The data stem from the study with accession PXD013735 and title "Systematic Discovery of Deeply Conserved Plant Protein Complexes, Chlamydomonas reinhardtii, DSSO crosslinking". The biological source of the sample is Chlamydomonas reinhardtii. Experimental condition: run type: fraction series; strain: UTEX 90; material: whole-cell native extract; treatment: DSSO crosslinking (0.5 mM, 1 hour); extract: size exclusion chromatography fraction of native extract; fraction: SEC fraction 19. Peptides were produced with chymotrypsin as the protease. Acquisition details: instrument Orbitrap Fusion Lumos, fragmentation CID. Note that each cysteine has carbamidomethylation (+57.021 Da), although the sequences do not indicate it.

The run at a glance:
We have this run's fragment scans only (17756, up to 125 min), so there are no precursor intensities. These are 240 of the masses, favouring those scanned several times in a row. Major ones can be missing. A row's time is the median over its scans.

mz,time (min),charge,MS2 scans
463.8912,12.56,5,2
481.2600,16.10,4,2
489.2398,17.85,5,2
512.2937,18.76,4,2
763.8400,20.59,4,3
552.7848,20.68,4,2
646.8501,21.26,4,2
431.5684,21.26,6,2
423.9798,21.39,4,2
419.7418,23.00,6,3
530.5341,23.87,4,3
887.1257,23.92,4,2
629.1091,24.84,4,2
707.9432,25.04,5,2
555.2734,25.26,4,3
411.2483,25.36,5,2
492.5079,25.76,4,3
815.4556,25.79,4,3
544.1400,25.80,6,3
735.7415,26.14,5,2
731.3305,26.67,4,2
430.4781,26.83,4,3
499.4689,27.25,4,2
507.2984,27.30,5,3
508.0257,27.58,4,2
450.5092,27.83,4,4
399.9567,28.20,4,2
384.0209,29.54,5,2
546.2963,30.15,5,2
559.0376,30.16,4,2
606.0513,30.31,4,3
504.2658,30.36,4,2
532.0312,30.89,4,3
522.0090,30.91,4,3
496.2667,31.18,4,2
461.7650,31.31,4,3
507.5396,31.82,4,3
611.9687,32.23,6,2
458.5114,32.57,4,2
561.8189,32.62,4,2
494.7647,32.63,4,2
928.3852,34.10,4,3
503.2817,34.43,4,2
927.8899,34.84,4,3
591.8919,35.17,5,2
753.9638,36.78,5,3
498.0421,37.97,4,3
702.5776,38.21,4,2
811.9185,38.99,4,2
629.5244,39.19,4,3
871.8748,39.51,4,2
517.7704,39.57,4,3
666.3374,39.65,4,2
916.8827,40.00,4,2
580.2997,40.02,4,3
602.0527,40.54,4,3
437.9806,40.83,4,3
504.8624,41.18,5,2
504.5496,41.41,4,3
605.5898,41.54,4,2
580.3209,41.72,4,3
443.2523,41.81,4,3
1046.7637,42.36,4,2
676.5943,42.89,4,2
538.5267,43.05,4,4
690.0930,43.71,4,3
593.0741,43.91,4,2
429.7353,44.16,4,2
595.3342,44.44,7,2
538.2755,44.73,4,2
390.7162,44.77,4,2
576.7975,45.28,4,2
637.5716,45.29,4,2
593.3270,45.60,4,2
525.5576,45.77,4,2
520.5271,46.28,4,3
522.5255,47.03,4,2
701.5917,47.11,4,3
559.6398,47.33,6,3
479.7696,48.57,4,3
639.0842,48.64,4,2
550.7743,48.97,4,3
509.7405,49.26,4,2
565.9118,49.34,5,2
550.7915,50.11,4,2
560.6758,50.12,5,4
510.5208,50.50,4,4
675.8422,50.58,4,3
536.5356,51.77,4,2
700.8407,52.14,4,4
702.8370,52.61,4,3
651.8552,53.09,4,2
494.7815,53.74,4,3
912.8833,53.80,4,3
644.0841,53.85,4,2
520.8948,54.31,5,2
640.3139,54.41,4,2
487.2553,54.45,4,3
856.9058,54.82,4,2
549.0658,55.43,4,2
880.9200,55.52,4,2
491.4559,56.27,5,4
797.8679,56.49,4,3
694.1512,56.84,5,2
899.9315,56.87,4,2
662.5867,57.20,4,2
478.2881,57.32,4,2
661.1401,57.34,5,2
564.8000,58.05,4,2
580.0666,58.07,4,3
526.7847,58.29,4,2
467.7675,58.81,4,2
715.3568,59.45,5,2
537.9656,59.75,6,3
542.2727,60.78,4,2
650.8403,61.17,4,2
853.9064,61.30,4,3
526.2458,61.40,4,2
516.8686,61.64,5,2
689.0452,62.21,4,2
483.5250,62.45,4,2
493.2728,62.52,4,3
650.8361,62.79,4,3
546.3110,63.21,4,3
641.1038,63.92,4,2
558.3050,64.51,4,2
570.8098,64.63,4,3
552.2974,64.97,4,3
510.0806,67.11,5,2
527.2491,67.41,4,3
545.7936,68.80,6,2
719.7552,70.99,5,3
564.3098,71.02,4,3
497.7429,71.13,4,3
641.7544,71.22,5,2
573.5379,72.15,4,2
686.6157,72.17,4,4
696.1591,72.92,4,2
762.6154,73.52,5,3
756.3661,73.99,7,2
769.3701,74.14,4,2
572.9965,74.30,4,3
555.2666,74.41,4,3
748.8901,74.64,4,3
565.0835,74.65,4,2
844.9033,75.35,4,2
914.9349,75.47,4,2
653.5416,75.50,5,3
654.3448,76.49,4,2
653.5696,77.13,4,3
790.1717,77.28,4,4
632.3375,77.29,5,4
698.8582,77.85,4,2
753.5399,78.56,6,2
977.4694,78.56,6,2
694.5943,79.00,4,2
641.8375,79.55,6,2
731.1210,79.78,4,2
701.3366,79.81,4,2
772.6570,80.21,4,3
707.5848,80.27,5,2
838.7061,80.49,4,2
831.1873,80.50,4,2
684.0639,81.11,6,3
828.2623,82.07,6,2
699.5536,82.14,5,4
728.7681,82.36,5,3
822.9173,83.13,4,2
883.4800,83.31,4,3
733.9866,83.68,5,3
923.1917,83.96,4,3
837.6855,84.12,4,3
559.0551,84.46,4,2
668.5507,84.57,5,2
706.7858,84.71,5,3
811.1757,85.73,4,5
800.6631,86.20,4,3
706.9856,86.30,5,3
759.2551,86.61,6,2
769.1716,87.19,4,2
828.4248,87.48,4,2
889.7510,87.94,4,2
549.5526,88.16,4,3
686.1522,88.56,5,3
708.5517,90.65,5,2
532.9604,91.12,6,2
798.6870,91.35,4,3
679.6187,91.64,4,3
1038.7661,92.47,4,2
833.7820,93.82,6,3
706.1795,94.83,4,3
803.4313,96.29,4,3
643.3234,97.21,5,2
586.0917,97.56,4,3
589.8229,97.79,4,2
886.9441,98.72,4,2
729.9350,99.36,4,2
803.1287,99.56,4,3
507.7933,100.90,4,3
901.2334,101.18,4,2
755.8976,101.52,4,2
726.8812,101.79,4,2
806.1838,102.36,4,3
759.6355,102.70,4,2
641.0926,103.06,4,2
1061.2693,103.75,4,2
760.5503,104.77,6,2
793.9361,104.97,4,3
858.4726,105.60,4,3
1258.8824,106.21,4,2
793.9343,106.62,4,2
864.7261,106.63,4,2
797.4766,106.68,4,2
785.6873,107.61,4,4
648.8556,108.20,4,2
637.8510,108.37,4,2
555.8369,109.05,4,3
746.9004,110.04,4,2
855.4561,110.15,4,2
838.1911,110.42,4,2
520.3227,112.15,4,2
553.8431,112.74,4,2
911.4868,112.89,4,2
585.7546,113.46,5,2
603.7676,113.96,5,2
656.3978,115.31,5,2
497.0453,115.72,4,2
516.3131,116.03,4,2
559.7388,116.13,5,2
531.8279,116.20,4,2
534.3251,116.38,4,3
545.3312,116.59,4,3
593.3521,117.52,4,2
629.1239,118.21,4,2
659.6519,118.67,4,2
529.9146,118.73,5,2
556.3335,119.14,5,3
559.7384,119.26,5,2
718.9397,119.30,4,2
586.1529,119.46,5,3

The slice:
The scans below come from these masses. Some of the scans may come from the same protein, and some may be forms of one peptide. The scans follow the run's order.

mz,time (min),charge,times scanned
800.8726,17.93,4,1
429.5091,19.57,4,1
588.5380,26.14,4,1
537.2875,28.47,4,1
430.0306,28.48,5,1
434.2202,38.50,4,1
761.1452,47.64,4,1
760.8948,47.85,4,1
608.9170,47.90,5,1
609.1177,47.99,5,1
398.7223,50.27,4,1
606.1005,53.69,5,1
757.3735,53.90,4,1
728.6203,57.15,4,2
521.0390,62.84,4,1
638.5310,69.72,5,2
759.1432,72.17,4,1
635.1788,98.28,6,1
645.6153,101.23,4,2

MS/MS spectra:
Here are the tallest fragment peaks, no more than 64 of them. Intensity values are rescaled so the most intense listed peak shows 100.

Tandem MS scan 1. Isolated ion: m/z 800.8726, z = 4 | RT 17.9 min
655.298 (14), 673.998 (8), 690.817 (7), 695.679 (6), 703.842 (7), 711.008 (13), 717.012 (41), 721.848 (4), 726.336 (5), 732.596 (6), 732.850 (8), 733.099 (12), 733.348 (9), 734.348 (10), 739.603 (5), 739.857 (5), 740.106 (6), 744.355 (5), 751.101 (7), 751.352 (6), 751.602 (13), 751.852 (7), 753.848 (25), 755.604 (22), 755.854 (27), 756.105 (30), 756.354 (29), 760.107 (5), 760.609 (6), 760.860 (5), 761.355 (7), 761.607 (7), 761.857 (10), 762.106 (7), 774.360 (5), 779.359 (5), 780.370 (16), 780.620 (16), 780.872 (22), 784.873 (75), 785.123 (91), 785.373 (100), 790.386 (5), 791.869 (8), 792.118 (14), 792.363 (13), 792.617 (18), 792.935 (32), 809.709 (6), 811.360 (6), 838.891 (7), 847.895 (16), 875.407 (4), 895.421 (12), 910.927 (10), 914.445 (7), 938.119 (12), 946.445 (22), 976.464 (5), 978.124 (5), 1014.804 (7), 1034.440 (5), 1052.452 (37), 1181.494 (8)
Identified fragments:
753.85,y11++
811.36,y12++ +D
875.41,y13++ +K
910.93,y14++ +A
946.45,y15++ +A
674.00,y16+++ +K
717.01,y17+++ +E
809.71,y19+++ +YD
895.42,y21+++ +KE
938.12,y22+++ +K
732.60,y23++++ +D
1014.80,y24+++ +D
761.36,y24++++
774.36,b7
1052.45,b9 +YD
1181.49,b10 +E
655.30,b11++ +K
690.82,b12++ +A
726.34,b13++ +A
790.39,b14++ +K
847.90,b15++ +D
976.46,b17++ +KE
978.12,b24+++
721.85,y11-CH4SO++
779.36,y12-CH4SO++
914.45,y15-CH4SO++
756.35,b7-H2O
1034.44,b9-H2O
838.89,b15-H2O++
784.87,precursor-CH4SO++++
732.85,y23++++ iso1
733.10,y23++++ iso2
733.35,y23++++ iso3
761.61,y24++++ iso1
761.86,y24++++ iso2
762.11,y24++++ iso3
785.12,precursor-CH4SO++++ iso1
785.37,precursor-CH4SO++++ iso2
First choice: SADDKKEYDEKAAKDKERYQKEM(+15.99)ESY - firm
From: Uncharacterized protein (CHLRE_06g261450v5, A8HXE1)

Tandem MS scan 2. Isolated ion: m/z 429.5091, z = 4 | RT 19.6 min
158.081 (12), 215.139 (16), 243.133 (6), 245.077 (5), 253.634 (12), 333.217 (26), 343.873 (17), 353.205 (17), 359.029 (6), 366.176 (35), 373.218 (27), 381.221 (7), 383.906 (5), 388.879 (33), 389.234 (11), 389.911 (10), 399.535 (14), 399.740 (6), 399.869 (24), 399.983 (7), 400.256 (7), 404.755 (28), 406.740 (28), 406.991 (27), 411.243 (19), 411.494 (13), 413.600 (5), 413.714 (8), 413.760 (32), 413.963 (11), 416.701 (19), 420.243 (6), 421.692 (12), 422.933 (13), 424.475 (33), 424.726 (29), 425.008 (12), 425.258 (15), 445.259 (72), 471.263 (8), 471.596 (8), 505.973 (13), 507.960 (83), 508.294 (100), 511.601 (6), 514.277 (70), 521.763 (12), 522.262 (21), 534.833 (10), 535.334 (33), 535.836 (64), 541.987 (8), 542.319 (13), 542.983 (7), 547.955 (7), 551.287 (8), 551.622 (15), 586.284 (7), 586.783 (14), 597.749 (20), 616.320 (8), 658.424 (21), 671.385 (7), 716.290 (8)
Identified fragments: -
First choice: none found

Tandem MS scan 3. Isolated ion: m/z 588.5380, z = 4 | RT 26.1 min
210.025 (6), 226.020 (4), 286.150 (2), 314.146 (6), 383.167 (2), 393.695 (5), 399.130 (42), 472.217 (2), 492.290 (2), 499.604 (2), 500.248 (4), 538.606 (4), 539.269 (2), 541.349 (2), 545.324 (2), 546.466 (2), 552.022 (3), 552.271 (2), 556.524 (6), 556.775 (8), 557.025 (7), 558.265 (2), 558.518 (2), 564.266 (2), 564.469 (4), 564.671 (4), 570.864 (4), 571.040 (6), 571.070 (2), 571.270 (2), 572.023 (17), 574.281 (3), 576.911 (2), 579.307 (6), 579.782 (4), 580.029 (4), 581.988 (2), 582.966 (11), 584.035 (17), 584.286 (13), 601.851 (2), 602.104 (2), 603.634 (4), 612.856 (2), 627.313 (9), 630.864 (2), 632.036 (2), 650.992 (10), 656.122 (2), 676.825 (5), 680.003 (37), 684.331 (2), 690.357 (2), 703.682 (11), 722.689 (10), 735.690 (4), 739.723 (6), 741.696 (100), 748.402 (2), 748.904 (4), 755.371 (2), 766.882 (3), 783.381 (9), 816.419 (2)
Identified fragments:
676.83,y12++
783.38,y15++ +GGV
603.63,y17+++ +SR
627.31,y18+++ +A
650.99,y19+++ +A
680.00,y20+++ +S
703.68,y21+++ +A
722.69,y22+++ +G
741.70,y23+++ +G
556.52,y23++++
574.28,y24++++ +A
314.15,b5
472.22,b7 +SA
393.70,b10++ +ASR
500.25,b13++ +GGV
383.17,b6-H2O
286.15,a5
584.04,precursor-H2O++++
584.29,precursor-NH3++++
556.78,y23++++ iso1
557.03,y23++++ iso2
First choice: GAGGASAASRGGVSRDNAAKEIGEY - good
From: Elongation factor EF-3 (CHLRE_14g615950v5, A0A2K3CXL2)

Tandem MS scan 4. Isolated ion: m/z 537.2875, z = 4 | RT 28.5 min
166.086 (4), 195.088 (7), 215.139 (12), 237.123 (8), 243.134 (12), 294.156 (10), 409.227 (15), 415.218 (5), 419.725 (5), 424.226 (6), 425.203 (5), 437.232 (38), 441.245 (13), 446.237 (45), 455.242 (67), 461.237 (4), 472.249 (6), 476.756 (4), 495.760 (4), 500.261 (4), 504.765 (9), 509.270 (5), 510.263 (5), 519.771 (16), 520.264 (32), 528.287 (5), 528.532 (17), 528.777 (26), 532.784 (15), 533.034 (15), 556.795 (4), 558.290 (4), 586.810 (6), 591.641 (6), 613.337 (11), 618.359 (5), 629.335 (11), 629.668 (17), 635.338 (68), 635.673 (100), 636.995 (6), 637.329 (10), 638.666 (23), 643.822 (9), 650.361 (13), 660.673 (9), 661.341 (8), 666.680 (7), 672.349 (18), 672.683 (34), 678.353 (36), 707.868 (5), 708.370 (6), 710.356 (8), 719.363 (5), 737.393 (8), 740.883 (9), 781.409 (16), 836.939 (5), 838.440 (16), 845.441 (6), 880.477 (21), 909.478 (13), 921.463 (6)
Identified fragments:
618.36,y5
556.80,y9++
613.34,y10++ +I
409.23,y10+++
509.27,y13+++ +GKD
635.34,y16+++ +SKY
476.76,y16++++
243.13,b2 +IE
921.46,b8
461.24,b8++
643.82,b11++ +IHD
707.87,b12++ +K
472.25,b12+++
510.26,b13+++ +N
638.67,b16+++ +WAK
672.35,b17+++ +T
215.14,a2
532.78,precursor-H2O++++
533.03,precursor-NH3++++
500.26,int(KNWA)
635.67,y16+++ iso1
672.68,b17+++ iso1
708.37,b12++ iso1
First choice: IESKYGKDIHDKNWAKTL - firm
From: Uncharacterized protein (CHLRE_13g567450v5, A8HRZ0)

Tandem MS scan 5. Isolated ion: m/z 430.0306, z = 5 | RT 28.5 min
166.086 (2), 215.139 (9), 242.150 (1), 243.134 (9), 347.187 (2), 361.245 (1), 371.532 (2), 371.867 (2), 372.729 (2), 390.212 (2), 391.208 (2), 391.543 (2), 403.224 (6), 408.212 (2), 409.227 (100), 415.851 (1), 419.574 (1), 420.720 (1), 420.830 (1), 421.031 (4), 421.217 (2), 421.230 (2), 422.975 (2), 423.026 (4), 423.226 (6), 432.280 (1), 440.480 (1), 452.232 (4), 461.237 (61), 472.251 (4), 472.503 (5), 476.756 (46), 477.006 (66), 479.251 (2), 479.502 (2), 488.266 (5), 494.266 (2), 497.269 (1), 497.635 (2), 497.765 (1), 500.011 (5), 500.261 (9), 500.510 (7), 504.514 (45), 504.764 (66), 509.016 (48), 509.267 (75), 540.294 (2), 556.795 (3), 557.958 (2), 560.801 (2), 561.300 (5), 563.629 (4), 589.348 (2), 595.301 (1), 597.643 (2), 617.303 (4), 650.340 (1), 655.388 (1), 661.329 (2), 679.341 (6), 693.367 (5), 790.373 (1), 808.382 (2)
The same neutral mass as scan 4, at another charge and at about the same time. The peaks in common include scan 4's b2, b8++, b12+++, y9++ and y10+++.
Identified fragments:
361.25,y3 +KTL
432.28,y4 +A
488.27,y8++
556.80,y9++ +H
371.53,y9+++
409.23,y10+++ +I
563.63,y14+++
243.13,b2 +IE
461.24,b8++
391.21,b10+++ +IH
472.25,b12+++ +DK
452.23,b8-H2O++
215.14,a2
500.26,int(KNWA)
371.87,y9+++ iso1
391.54,b10+++ iso1
First choice: IESKYGKDIHDKNWAKTL - firm
From: Uncharacterized protein (CHLRE_13g567450v5, A8HRZ0)

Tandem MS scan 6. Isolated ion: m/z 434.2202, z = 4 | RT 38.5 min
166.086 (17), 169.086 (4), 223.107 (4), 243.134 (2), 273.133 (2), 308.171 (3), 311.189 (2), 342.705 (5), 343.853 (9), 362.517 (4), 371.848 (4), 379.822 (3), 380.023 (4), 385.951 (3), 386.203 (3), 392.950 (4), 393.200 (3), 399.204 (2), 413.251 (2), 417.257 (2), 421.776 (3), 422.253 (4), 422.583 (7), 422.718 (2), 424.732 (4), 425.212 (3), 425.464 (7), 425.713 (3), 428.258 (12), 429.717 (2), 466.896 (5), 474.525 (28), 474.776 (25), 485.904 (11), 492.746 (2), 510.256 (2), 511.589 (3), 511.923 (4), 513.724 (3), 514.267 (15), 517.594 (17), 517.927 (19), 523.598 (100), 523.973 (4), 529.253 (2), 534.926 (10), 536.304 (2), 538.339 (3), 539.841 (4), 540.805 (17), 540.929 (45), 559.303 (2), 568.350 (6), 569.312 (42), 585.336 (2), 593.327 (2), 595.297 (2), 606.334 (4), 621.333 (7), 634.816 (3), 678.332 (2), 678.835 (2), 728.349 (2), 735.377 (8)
Identified fragments:
166.09,y1 +F
621.33,y5
634.82,y10++
678.33,y11++ +S
540.93,y14+++ +GHA
308.17,b3 +LGH
492.75,b9++
371.85,b10+++ +E
728.35,b13++ +GRE
485.90,b13+++
523.60,b14+++ +L
595.30,b6-H2O
429.72,precursor-H2O++++
678.84,y11++ iso1
First choice: LGHASFKDQEGRELF - firm
From: Photosystem II CP47 reaction center protein (psbB, P37255)

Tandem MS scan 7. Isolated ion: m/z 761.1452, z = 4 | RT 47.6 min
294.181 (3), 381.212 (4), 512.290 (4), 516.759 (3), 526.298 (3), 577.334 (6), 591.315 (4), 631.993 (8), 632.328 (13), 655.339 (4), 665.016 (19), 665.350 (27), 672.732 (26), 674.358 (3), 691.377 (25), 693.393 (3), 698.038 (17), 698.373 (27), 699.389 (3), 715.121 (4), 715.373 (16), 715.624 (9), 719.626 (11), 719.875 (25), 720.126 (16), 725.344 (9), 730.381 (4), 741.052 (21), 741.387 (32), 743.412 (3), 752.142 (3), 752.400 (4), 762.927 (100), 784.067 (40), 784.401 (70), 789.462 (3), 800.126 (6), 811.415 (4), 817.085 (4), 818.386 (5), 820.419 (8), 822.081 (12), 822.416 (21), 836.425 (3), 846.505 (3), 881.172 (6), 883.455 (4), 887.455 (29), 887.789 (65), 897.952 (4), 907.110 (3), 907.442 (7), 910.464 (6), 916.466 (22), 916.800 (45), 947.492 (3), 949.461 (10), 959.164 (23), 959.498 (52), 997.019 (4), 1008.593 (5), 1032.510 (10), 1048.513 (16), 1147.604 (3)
Identified fragments:
294.18,y2 +KF
381.21,y3 +S
577.33,y5 +PV
691.38,y6 +N
820.42,y7 +E
949.46,y8 +E
1147.60,y10 +VV
897.95,b18++
947.49,b19++ +V
631.99,b19+++
997.02,b20++ +V
665.02,b20+++
698.04,b21+++ +V
741.05,b22+++ +E
784.07,b23+++ +E
822.08,b24+++ +N
887.46,b26+++ +PV
916.47,b27+++ +S
959.16,b28+++ +K
907.44,y17-NH3++
883.46,b8-NH3
632.33,b19+++ iso1
665.35,b20+++ iso1
698.37,b21+++ iso1
741.39,b22+++ iso1
784.40,b23+++ iso1
822.42,b24+++ iso1
887.79,b26+++ iso1
916.80,b27+++ iso1
959.50,b28+++ iso1
First choice: KARTKGEEPAAAAPAESEVVVEENPVSKF selected as M+1 - good
From: NAD(P)-binding domain-containing protein (CHLRE_06g269050v5, A0A2K3DN68)

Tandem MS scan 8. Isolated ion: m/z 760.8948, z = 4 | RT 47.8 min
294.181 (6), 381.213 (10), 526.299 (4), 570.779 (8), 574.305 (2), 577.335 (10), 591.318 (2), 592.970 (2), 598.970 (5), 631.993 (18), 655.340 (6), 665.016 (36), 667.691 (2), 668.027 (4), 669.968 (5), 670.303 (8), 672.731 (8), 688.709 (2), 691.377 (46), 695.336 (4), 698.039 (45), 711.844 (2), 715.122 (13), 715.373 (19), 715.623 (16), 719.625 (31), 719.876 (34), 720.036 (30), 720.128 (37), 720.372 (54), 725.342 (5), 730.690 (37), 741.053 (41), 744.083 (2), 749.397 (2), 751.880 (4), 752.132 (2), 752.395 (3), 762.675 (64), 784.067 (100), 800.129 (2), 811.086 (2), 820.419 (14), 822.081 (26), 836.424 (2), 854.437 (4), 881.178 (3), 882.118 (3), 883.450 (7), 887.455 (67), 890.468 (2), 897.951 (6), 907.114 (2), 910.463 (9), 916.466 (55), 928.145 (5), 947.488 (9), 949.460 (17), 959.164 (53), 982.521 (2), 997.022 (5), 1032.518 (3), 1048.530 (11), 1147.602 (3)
Identified fragments:
294.18,y2 +KF
381.21,y3 +S
577.34,y5 +PV
691.38,y6 +N
820.42,y7 +E
949.46,y8 +E
1048.53,y9 +V
1147.60,y10 +V
574.31,y10++
897.95,b18++
598.97,b18+++
947.49,b19++ +V
631.99,b19+++
997.02,b20++ +V
665.02,b20+++
698.04,b21+++ +V
741.05,b22+++ +E
784.07,b23+++ +E
822.08,b24+++ +N
854.44,b25+++ +P
887.46,b26+++ +V
916.47,b27+++ +S
959.16,b28+++ +K
First choice: KARTKGEEPAAAAPAESEVVVEENPVSKF - good
From: NAD(P)-binding domain-containing protein (CHLRE_06g269050v5, A0A2K3DN68)

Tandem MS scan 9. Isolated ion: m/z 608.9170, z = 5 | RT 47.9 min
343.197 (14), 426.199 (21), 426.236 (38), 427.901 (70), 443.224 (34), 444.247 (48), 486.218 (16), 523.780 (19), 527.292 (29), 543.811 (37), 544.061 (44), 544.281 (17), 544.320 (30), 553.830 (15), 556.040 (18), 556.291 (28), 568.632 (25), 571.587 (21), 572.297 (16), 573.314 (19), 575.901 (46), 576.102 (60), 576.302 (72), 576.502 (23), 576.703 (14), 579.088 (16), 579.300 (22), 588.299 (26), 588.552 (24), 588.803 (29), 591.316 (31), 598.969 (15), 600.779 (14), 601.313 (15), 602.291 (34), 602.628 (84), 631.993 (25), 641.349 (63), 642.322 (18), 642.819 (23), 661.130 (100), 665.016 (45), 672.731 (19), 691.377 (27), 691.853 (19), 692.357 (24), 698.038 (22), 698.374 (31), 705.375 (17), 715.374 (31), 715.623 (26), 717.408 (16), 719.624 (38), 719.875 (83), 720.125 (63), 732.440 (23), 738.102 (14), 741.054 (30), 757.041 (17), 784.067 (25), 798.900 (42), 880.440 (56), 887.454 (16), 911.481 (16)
The same neutral mass as scan 8, in a different charge state and at about the same time. Shared peaks include scan 8's b18+++, b19+++, b20+++, b21+++, b22+++, b23+++, b26+++ and y6.
Identified fragments:
691.38,y6
880.44,y16++
641.35,b13++
427.90,b13+++
598.97,b18+++
631.99,b19+++ +V
665.02,b20+++ +V
698.04,b21+++ +V
741.05,b22+++ +E
784.07,b23+++ +E
887.45,b26+++ +NPV
698.37,b21+++ iso1
First choice: KARTKGEEPAAAAPAESEVVVEENPVSKF - good
From: NAD(P)-binding domain-containing protein (CHLRE_06g269050v5, A0A2K3DN68)

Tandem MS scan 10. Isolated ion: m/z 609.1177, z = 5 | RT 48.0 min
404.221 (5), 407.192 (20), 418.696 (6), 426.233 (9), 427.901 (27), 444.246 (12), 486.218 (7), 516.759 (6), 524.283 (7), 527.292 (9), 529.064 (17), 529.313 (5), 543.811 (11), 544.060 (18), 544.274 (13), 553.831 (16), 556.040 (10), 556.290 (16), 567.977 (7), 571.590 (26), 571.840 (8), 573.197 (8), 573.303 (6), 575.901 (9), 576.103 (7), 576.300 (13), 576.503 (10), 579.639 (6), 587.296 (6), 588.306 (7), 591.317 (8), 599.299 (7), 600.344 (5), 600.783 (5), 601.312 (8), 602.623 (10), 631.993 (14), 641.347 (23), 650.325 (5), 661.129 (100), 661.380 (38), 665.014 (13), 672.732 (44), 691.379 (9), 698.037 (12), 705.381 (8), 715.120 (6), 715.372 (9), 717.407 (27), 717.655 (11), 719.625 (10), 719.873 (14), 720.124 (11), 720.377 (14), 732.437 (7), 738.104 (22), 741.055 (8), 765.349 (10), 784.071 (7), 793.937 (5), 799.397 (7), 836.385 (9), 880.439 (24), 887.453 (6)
Identified fragments: -
First choice: no confident match

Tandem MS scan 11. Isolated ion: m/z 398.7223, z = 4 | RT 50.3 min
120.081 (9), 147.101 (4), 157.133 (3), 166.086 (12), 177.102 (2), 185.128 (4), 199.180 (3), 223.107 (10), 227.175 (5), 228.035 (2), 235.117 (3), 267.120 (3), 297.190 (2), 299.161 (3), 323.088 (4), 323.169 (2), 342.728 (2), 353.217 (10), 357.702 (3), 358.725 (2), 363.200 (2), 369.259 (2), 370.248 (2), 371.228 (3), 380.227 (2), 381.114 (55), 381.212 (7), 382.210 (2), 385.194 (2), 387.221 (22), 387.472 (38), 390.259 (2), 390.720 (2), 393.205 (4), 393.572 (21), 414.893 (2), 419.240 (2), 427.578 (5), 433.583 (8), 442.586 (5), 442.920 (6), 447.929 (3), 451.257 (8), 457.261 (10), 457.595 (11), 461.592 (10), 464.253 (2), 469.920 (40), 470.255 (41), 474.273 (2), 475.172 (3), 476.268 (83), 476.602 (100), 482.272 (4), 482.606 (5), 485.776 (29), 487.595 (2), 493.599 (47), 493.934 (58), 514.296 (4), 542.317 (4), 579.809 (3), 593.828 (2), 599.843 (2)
Identified fragments:
166.09,y1 +F
223.11,y2 +G
323.17,y6++
469.92,y12+++
493.60,y13+++ +A
185.13,b2 +LA
474.27,b8++
433.58,b11+++ +IHT
457.26,b12+++ +A
476.27,b13+++ +G
157.13,a2
120.08,F immonium
457.60,b12+++ iso1
470.26,y12+++ iso1
476.60,b13+++ iso1
493.93,y13+++ iso1
First choice: LAIHLQRDIHTAGF - tentative
From: Probable M18 family aminopeptidase 2 (CHLRE_10g435300v5, A0A2K3DA52), if the peptide is right

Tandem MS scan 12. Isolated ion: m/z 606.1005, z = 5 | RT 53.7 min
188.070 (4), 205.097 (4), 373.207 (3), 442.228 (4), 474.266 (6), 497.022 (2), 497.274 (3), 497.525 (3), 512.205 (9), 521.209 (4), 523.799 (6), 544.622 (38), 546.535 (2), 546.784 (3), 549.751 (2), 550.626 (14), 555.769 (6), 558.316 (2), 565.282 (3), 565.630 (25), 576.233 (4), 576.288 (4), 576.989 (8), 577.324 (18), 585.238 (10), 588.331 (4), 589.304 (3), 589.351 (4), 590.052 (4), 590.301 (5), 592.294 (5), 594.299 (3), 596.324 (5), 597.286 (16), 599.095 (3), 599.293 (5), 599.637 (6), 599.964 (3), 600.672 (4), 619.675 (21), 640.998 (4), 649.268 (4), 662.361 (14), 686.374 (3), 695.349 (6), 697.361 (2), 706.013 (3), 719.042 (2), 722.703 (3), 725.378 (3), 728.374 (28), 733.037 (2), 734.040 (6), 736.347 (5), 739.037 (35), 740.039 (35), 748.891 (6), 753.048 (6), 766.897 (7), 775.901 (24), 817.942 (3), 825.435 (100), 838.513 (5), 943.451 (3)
Identified fragments: -
First choice: unknown

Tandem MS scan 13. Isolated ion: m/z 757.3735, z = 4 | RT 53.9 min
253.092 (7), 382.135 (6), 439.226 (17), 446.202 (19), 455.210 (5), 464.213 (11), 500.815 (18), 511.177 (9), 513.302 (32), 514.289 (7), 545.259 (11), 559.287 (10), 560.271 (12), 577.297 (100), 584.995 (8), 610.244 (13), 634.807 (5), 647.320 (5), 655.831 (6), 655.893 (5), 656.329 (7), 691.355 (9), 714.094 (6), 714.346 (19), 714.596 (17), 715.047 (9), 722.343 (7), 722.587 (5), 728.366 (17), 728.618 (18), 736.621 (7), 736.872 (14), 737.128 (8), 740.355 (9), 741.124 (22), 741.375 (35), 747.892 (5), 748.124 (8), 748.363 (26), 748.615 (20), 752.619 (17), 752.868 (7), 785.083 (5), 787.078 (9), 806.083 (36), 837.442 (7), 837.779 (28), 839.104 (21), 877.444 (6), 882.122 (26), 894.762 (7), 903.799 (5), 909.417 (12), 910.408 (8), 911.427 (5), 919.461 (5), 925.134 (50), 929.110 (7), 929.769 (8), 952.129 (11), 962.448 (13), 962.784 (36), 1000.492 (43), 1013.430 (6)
Identified fragments:
500.82,y9++
715.05,y21+++
787.08,y23+++ +SE
806.08,y24+++ +G
839.10,y25+++ +V
882.12,y26+++ +E
925.13,y27+++ +E
728.37,y28++++ +H
253.09,b2 +DH
382.14,b3 +E
511.18,b4 +E
610.24,b5 +V
1013.43,b20++
741.12,precursor-CH4SO++++
752.62,precursor-H2O++++
752.87,precursor-NH3++++
728.62,y28++++ iso1
741.38,precursor-CH4SO++++ iso1
First choice: DHEEVGSESAQGAGGPVM(+15.99)RDTITRVARAL selected as M+1 - good
From: Probable M18 family aminopeptidase 2 (CHLRE_10g435300v5, A0A2K3DA52)

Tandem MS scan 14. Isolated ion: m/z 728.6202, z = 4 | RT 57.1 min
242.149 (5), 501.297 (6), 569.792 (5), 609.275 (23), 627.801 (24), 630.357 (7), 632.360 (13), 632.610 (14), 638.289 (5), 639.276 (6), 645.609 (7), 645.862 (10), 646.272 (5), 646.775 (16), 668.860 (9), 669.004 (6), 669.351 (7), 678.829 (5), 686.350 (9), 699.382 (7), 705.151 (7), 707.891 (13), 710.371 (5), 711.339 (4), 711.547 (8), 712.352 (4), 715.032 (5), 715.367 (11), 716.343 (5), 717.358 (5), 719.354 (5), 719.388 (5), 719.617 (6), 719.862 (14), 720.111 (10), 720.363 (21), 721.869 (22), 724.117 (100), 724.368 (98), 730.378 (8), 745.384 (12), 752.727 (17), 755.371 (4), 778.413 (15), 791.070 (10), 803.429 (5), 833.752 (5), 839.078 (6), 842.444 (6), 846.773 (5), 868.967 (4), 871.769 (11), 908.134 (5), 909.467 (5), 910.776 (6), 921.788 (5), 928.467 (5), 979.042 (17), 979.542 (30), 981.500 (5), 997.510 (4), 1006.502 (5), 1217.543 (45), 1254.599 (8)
Identified fragments:
630.36,y6
745.38,y7 +D
686.35,y12++
721.87,y13++ +A
778.41,y14++ +L
842.44,y15++ +Q
715.03,y19+++
752.73,y20+++ +I
791.07,y21+++ +D
833.75,y22+++ +Q
871.77,y23+++ +N
909.47,y24+++ +I
928.47,y25+++ +G
678.83,b12++
638.29,b6-H2O
639.28,b6-NH3
724.12,precursor-H2O++++
724.37,precursor-NH3++++
242.15,int(QL)
715.37,y19+++ iso1
First choice: QGINQDISRESQLANREQVDAARAEL - firm
From: NAD(P)-binding domain-containing protein (CHLRE_06g269050v5, A0A2K3DN68)

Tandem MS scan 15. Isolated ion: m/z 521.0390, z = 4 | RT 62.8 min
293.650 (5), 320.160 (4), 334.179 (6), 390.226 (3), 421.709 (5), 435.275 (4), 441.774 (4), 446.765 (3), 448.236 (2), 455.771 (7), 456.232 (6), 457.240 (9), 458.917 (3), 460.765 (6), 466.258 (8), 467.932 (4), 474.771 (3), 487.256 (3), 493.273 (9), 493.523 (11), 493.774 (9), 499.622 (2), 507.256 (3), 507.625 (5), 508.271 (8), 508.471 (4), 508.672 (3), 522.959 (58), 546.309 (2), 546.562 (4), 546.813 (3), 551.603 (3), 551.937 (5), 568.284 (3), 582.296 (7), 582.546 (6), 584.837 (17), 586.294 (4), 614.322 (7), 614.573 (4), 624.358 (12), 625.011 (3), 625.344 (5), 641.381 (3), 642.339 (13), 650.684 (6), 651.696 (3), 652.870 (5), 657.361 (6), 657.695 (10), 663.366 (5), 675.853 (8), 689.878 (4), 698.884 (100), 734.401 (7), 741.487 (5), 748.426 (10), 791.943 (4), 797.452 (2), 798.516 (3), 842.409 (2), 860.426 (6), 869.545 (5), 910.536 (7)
Identified fragments:
584.84,y10++
390.23,y10+++
641.38,y11++ +L
748.43,y13++ +VD
791.94,y14++ +S
586.29,b5
293.65,b5++
457.24,b8++ +VDL
650.68,b17+++
568.28,b5-H2O
334.18,b6-H2O++
448.24,b8-H2O++
First choice: DRQVSVDLPDQKGRLEIL - good
From: AAA+ ATPase domain-containing protein (CHLRE_17g720050v5, A8J6C7)

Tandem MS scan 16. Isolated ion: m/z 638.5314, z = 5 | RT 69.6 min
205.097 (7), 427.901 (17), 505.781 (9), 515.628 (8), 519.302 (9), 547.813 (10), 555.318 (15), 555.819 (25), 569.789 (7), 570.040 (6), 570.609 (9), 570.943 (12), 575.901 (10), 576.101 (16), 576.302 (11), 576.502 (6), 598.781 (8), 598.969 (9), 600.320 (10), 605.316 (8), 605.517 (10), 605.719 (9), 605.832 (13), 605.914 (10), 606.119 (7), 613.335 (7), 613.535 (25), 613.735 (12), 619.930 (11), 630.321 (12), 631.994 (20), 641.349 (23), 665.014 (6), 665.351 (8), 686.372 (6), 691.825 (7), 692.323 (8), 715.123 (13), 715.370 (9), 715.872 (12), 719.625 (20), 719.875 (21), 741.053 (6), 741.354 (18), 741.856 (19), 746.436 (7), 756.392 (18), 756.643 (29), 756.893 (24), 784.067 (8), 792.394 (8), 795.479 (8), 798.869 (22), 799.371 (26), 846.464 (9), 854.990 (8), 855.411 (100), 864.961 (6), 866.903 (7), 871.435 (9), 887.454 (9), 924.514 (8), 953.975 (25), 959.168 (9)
Identified fragments:
953.98,y17++
605.83,b12++
641.35,b13++ +A
427.90,b13+++
598.97,b18+++
631.99,b19+++ +V
665.01,b20+++ +V
741.05,b22+++ +VE
784.07,b23+++ +E
887.45,b26+++ +NPV
959.17,b28+++ +SK
665.35,b20+++ iso1
First choice: KARTKGEEPAAAAPAESEVVVEENPVSKFF selected as M+1 - speculative
From: NAD(P)-binding domain-containing protein (CHLRE_06g269050v5, A0A2K3DN68), if the peptide is right

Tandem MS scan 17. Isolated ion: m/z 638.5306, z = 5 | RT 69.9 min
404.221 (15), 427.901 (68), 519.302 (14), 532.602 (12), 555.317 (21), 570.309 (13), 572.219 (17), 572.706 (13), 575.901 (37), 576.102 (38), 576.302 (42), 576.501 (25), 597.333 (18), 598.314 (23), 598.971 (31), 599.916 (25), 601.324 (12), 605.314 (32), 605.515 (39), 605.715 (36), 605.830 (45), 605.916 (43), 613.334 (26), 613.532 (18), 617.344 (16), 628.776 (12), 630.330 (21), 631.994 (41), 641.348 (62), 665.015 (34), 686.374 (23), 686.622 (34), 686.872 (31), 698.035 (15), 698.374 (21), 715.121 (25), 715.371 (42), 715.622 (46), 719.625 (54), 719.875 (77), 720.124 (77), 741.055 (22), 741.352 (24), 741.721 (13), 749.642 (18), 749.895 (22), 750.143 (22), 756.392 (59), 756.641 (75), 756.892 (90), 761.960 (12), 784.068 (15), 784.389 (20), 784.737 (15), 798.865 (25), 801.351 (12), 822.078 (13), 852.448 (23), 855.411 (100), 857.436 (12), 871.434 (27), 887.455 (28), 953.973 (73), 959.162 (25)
Identified fragments:
953.97,y17++
570.31,b11++
605.83,b12++ +A
404.22,b12+++
641.35,b13++ +A
427.90,b13+++
598.97,b18+++
631.99,b19+++ +V
665.02,b20+++ +V
698.04,b21+++ +V
741.06,b22+++ +E
784.07,b23+++ +E
822.08,b24+++ +N
887.46,b26+++ +PV
959.16,b28+++ +SK
698.37,b21+++ iso1
First choice: KARTKGEEPAAAAPAESEVVVEENPVSKFF selected as M+1 - fair
From: NAD(P)-binding domain-containing protein (CHLRE_06g269050v5, A0A2K3DN68), if the peptide is right

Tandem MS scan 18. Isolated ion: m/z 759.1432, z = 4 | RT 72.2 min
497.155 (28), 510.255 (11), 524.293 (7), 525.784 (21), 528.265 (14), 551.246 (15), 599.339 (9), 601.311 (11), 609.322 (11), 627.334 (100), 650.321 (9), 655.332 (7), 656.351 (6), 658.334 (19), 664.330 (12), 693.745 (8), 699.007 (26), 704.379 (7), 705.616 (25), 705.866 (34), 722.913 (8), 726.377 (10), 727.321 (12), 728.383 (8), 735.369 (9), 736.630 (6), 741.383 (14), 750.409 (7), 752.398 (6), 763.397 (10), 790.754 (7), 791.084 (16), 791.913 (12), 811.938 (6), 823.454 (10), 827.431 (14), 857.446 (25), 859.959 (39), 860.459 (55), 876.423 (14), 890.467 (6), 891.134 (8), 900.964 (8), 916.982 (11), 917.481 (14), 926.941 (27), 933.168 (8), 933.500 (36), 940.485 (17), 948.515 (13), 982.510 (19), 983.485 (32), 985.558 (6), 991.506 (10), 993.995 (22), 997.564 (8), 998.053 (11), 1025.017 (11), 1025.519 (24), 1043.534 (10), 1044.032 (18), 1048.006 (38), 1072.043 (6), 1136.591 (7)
Identified fragments:
551.25,y4
664.33,y5 +I
763.40,y6 +V
948.52,y8 +GK
524.29,y9++ +V
726.38,y13++
859.96,y16++ +PGI
916.98,y17++ +N
1025.02,y19++ +SE
857.45,b8
601.31,b11++ +KSE
658.33,b12++ +N
735.37,b14++ +PG
791.91,b15++ +I
827.43,b16++ +A
900.96,b17++ +F
994.00,b19++ +GE
1043.53,b20++ +V
1072.04,b21++ +G
790.75,b23+++ +KV
890.47,b26+++ +IGE
933.17,b27+++ +K
791.08,b23+++ iso1
860.46,y16++ iso1
917.48,y17++ iso1
1025.52,y19++ iso1
1044.03,b20++ iso1
First choice: SNAIRESVKSENPGIAFGEVGKVIGEKW(+31.99) - good
From: Uncharacterized protein (CHLRE_06g261450v5, A8HXE1)

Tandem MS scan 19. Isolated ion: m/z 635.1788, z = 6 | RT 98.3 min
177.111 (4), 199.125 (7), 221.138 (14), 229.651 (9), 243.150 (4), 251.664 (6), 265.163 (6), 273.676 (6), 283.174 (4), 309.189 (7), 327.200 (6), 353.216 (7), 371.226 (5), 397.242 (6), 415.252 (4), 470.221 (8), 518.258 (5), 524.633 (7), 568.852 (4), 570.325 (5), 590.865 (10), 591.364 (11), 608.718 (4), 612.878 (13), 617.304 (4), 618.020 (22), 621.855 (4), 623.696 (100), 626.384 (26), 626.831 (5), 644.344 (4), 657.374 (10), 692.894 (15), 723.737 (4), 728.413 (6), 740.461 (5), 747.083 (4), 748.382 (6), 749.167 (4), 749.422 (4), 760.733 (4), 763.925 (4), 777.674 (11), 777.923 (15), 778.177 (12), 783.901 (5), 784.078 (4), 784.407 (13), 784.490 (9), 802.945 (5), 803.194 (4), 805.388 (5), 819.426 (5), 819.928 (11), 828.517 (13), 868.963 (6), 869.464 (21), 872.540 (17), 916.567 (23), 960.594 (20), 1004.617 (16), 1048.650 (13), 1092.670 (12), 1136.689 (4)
Identified fragments:
621.86,y11++
657.37,y12++ +A
692.89,y13++ +A
728.41,y14++ +A
763.93,y15++ +A
747.08,y22+++
748.38,b14++
783.90,b15++ +A
819.43,b16++ +A
784.08,b23+++
570.33,y5-NH3
784.41,b23+++ iso1
819.93,b16++ iso1
First choice: ANREQVDAARAELAAAQVKASQAAAALLDADKRVAEL selected as M+1 - tentative
From: NAD(P)-binding domain-containing protein (CHLRE_06g269050v5, A0A2K3DN68), if the peptide is right

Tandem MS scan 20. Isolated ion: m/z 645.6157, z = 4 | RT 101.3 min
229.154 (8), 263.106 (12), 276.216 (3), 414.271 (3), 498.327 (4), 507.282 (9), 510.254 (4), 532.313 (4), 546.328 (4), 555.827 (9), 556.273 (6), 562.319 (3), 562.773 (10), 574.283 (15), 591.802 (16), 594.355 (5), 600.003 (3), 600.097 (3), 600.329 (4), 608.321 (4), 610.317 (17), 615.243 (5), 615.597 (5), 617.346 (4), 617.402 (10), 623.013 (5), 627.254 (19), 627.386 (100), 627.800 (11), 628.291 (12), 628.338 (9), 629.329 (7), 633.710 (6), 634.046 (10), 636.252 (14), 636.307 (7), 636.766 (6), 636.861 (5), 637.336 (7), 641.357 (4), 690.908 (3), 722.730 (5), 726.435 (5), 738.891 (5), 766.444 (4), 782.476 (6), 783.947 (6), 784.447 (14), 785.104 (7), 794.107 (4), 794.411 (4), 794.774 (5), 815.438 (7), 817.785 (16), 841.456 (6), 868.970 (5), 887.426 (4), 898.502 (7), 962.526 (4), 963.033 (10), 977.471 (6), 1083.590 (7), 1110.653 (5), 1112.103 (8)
Identified fragments:
229.15,y2 +PL
690.91,y13++
726.44,y14++ +A
783.95,y15++ +D
841.46,y16++ +D
794.11,y22+++
817.79,y23+++ +A
414.27,b4
507.28,b9++
898.50,b16++
623.01,b17+++ +A
962.53,b18++ +G
1083.59,b20++ +LE
722.73,b20+++
1112.10,b21++ +G
766.44,y8-H2O
591.80,b11-NH3++
641.36,precursor-NH3++++
First choice: KAITNKEIDDAIDRIVAGLEGKPL - firm
From: AAA+ ATPase domain-containing protein (CHLRE_17g720050v5, A8J6C7)

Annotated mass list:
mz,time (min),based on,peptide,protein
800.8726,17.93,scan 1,SADDKKEYDEKAAKDKERYQKEM(+15.99)ESY,Uncharacterized protein (A8HXE1)
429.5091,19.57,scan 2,unassigned,-
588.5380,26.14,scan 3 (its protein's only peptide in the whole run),GAGGASAASRGGVSRDNAAKEIGEY,Elongation factor EF-3 (A0A2K3CXL2) (rests on one peptide)
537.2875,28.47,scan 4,IESKYGKDIHDKNWAKTL,Uncharacterized protein (A8HRZ0)
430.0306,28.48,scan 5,IESKYGKDIHDKNWAKTL,Uncharacterized protein (A8HRZ0)
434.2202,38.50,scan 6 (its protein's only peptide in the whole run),LGHASFKDQEGRELF,psbB (rests on one peptide)
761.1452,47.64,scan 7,KARTKGEEPAAAAPAESEVVVEENPVSKF selected as M+1,NAD(P)-binding domain-containing protein (A0A2K3DN68)
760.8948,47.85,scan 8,KARTKGEEPAAAAPAESEVVVEENPVSKF,NAD(P)-binding domain-containing protein (A0A2K3DN68)
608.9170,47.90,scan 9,KARTKGEEPAAAAPAESEVVVEENPVSKF,NAD(P)-binding domain-containing protein (A0A2K3DN68)
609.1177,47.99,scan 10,unassigned,-
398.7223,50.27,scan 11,LAIHLQRDIHTAGF (uncertain),"Probable M18 family aminopeptidase 2 (A0A2K3DA52), if the peptide is right"
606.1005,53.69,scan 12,unassigned,-
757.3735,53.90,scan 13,DHEEVGSESAQGAGGPVM(+15.99)RDTITRVARAL selected as M+1,Probable M18 family aminopeptidase 2 (A0A2K3DA52)
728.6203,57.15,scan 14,QGINQDISRESQLANREQVDAARAEL,NAD(P)-binding domain-containing protein (A0A2K3DN68)
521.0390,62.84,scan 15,DRQVSVDLPDQKGRLEIL,AAA+ ATPase domain-containing protein (A8J6C7)
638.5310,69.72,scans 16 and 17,KARTKGEEPAAAAPAESEVVVEENPVSKFF selected as M+1 (uncertain),"NAD(P)-binding domain-containing protein (A0A2K3DN68), if the peptide is right"
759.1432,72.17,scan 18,SNAIRESVKSENPGIAFGEVGKVIGEKW(+31.99),Uncharacterized protein (A8HXE1)
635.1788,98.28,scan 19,ANREQVDAARAELAAAQVKASQAAAALLDADKRVAEL selected as M+1 (uncertain),"NAD(P)-binding domain-containing protein (A0A2K3DN68), if the peptide is right"
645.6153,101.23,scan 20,KAITNKEIDDAIDRIVAGLEGKPL,AAA+ ATPase domain-containing protein (A8J6C7)

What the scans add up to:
- Scans 1 and 18: 2 peptides of Uncharacterized protein (CHLRE_06g261450v5, A8HXE1). These scans cover residues 72-99 and 103-128 of its 179 residues.
- Scans 7, 8, 9 and 14: 2 peptides of NAD(P)-binding domain-containing protein (CHLRE_06g269050v5, A0A2K3DN68). These scans cover residues 333-358 and 864-892 of its 898 residues. Scans 16, 17 and 19 may belong here too.
- Scans 15 and 20: 2 peptides of AAA+ ATPase domain-containing protein (CHLRE_17g720050v5, A8J6C7). These scans cover residues 378-395 and 442-465 of its 689 residues.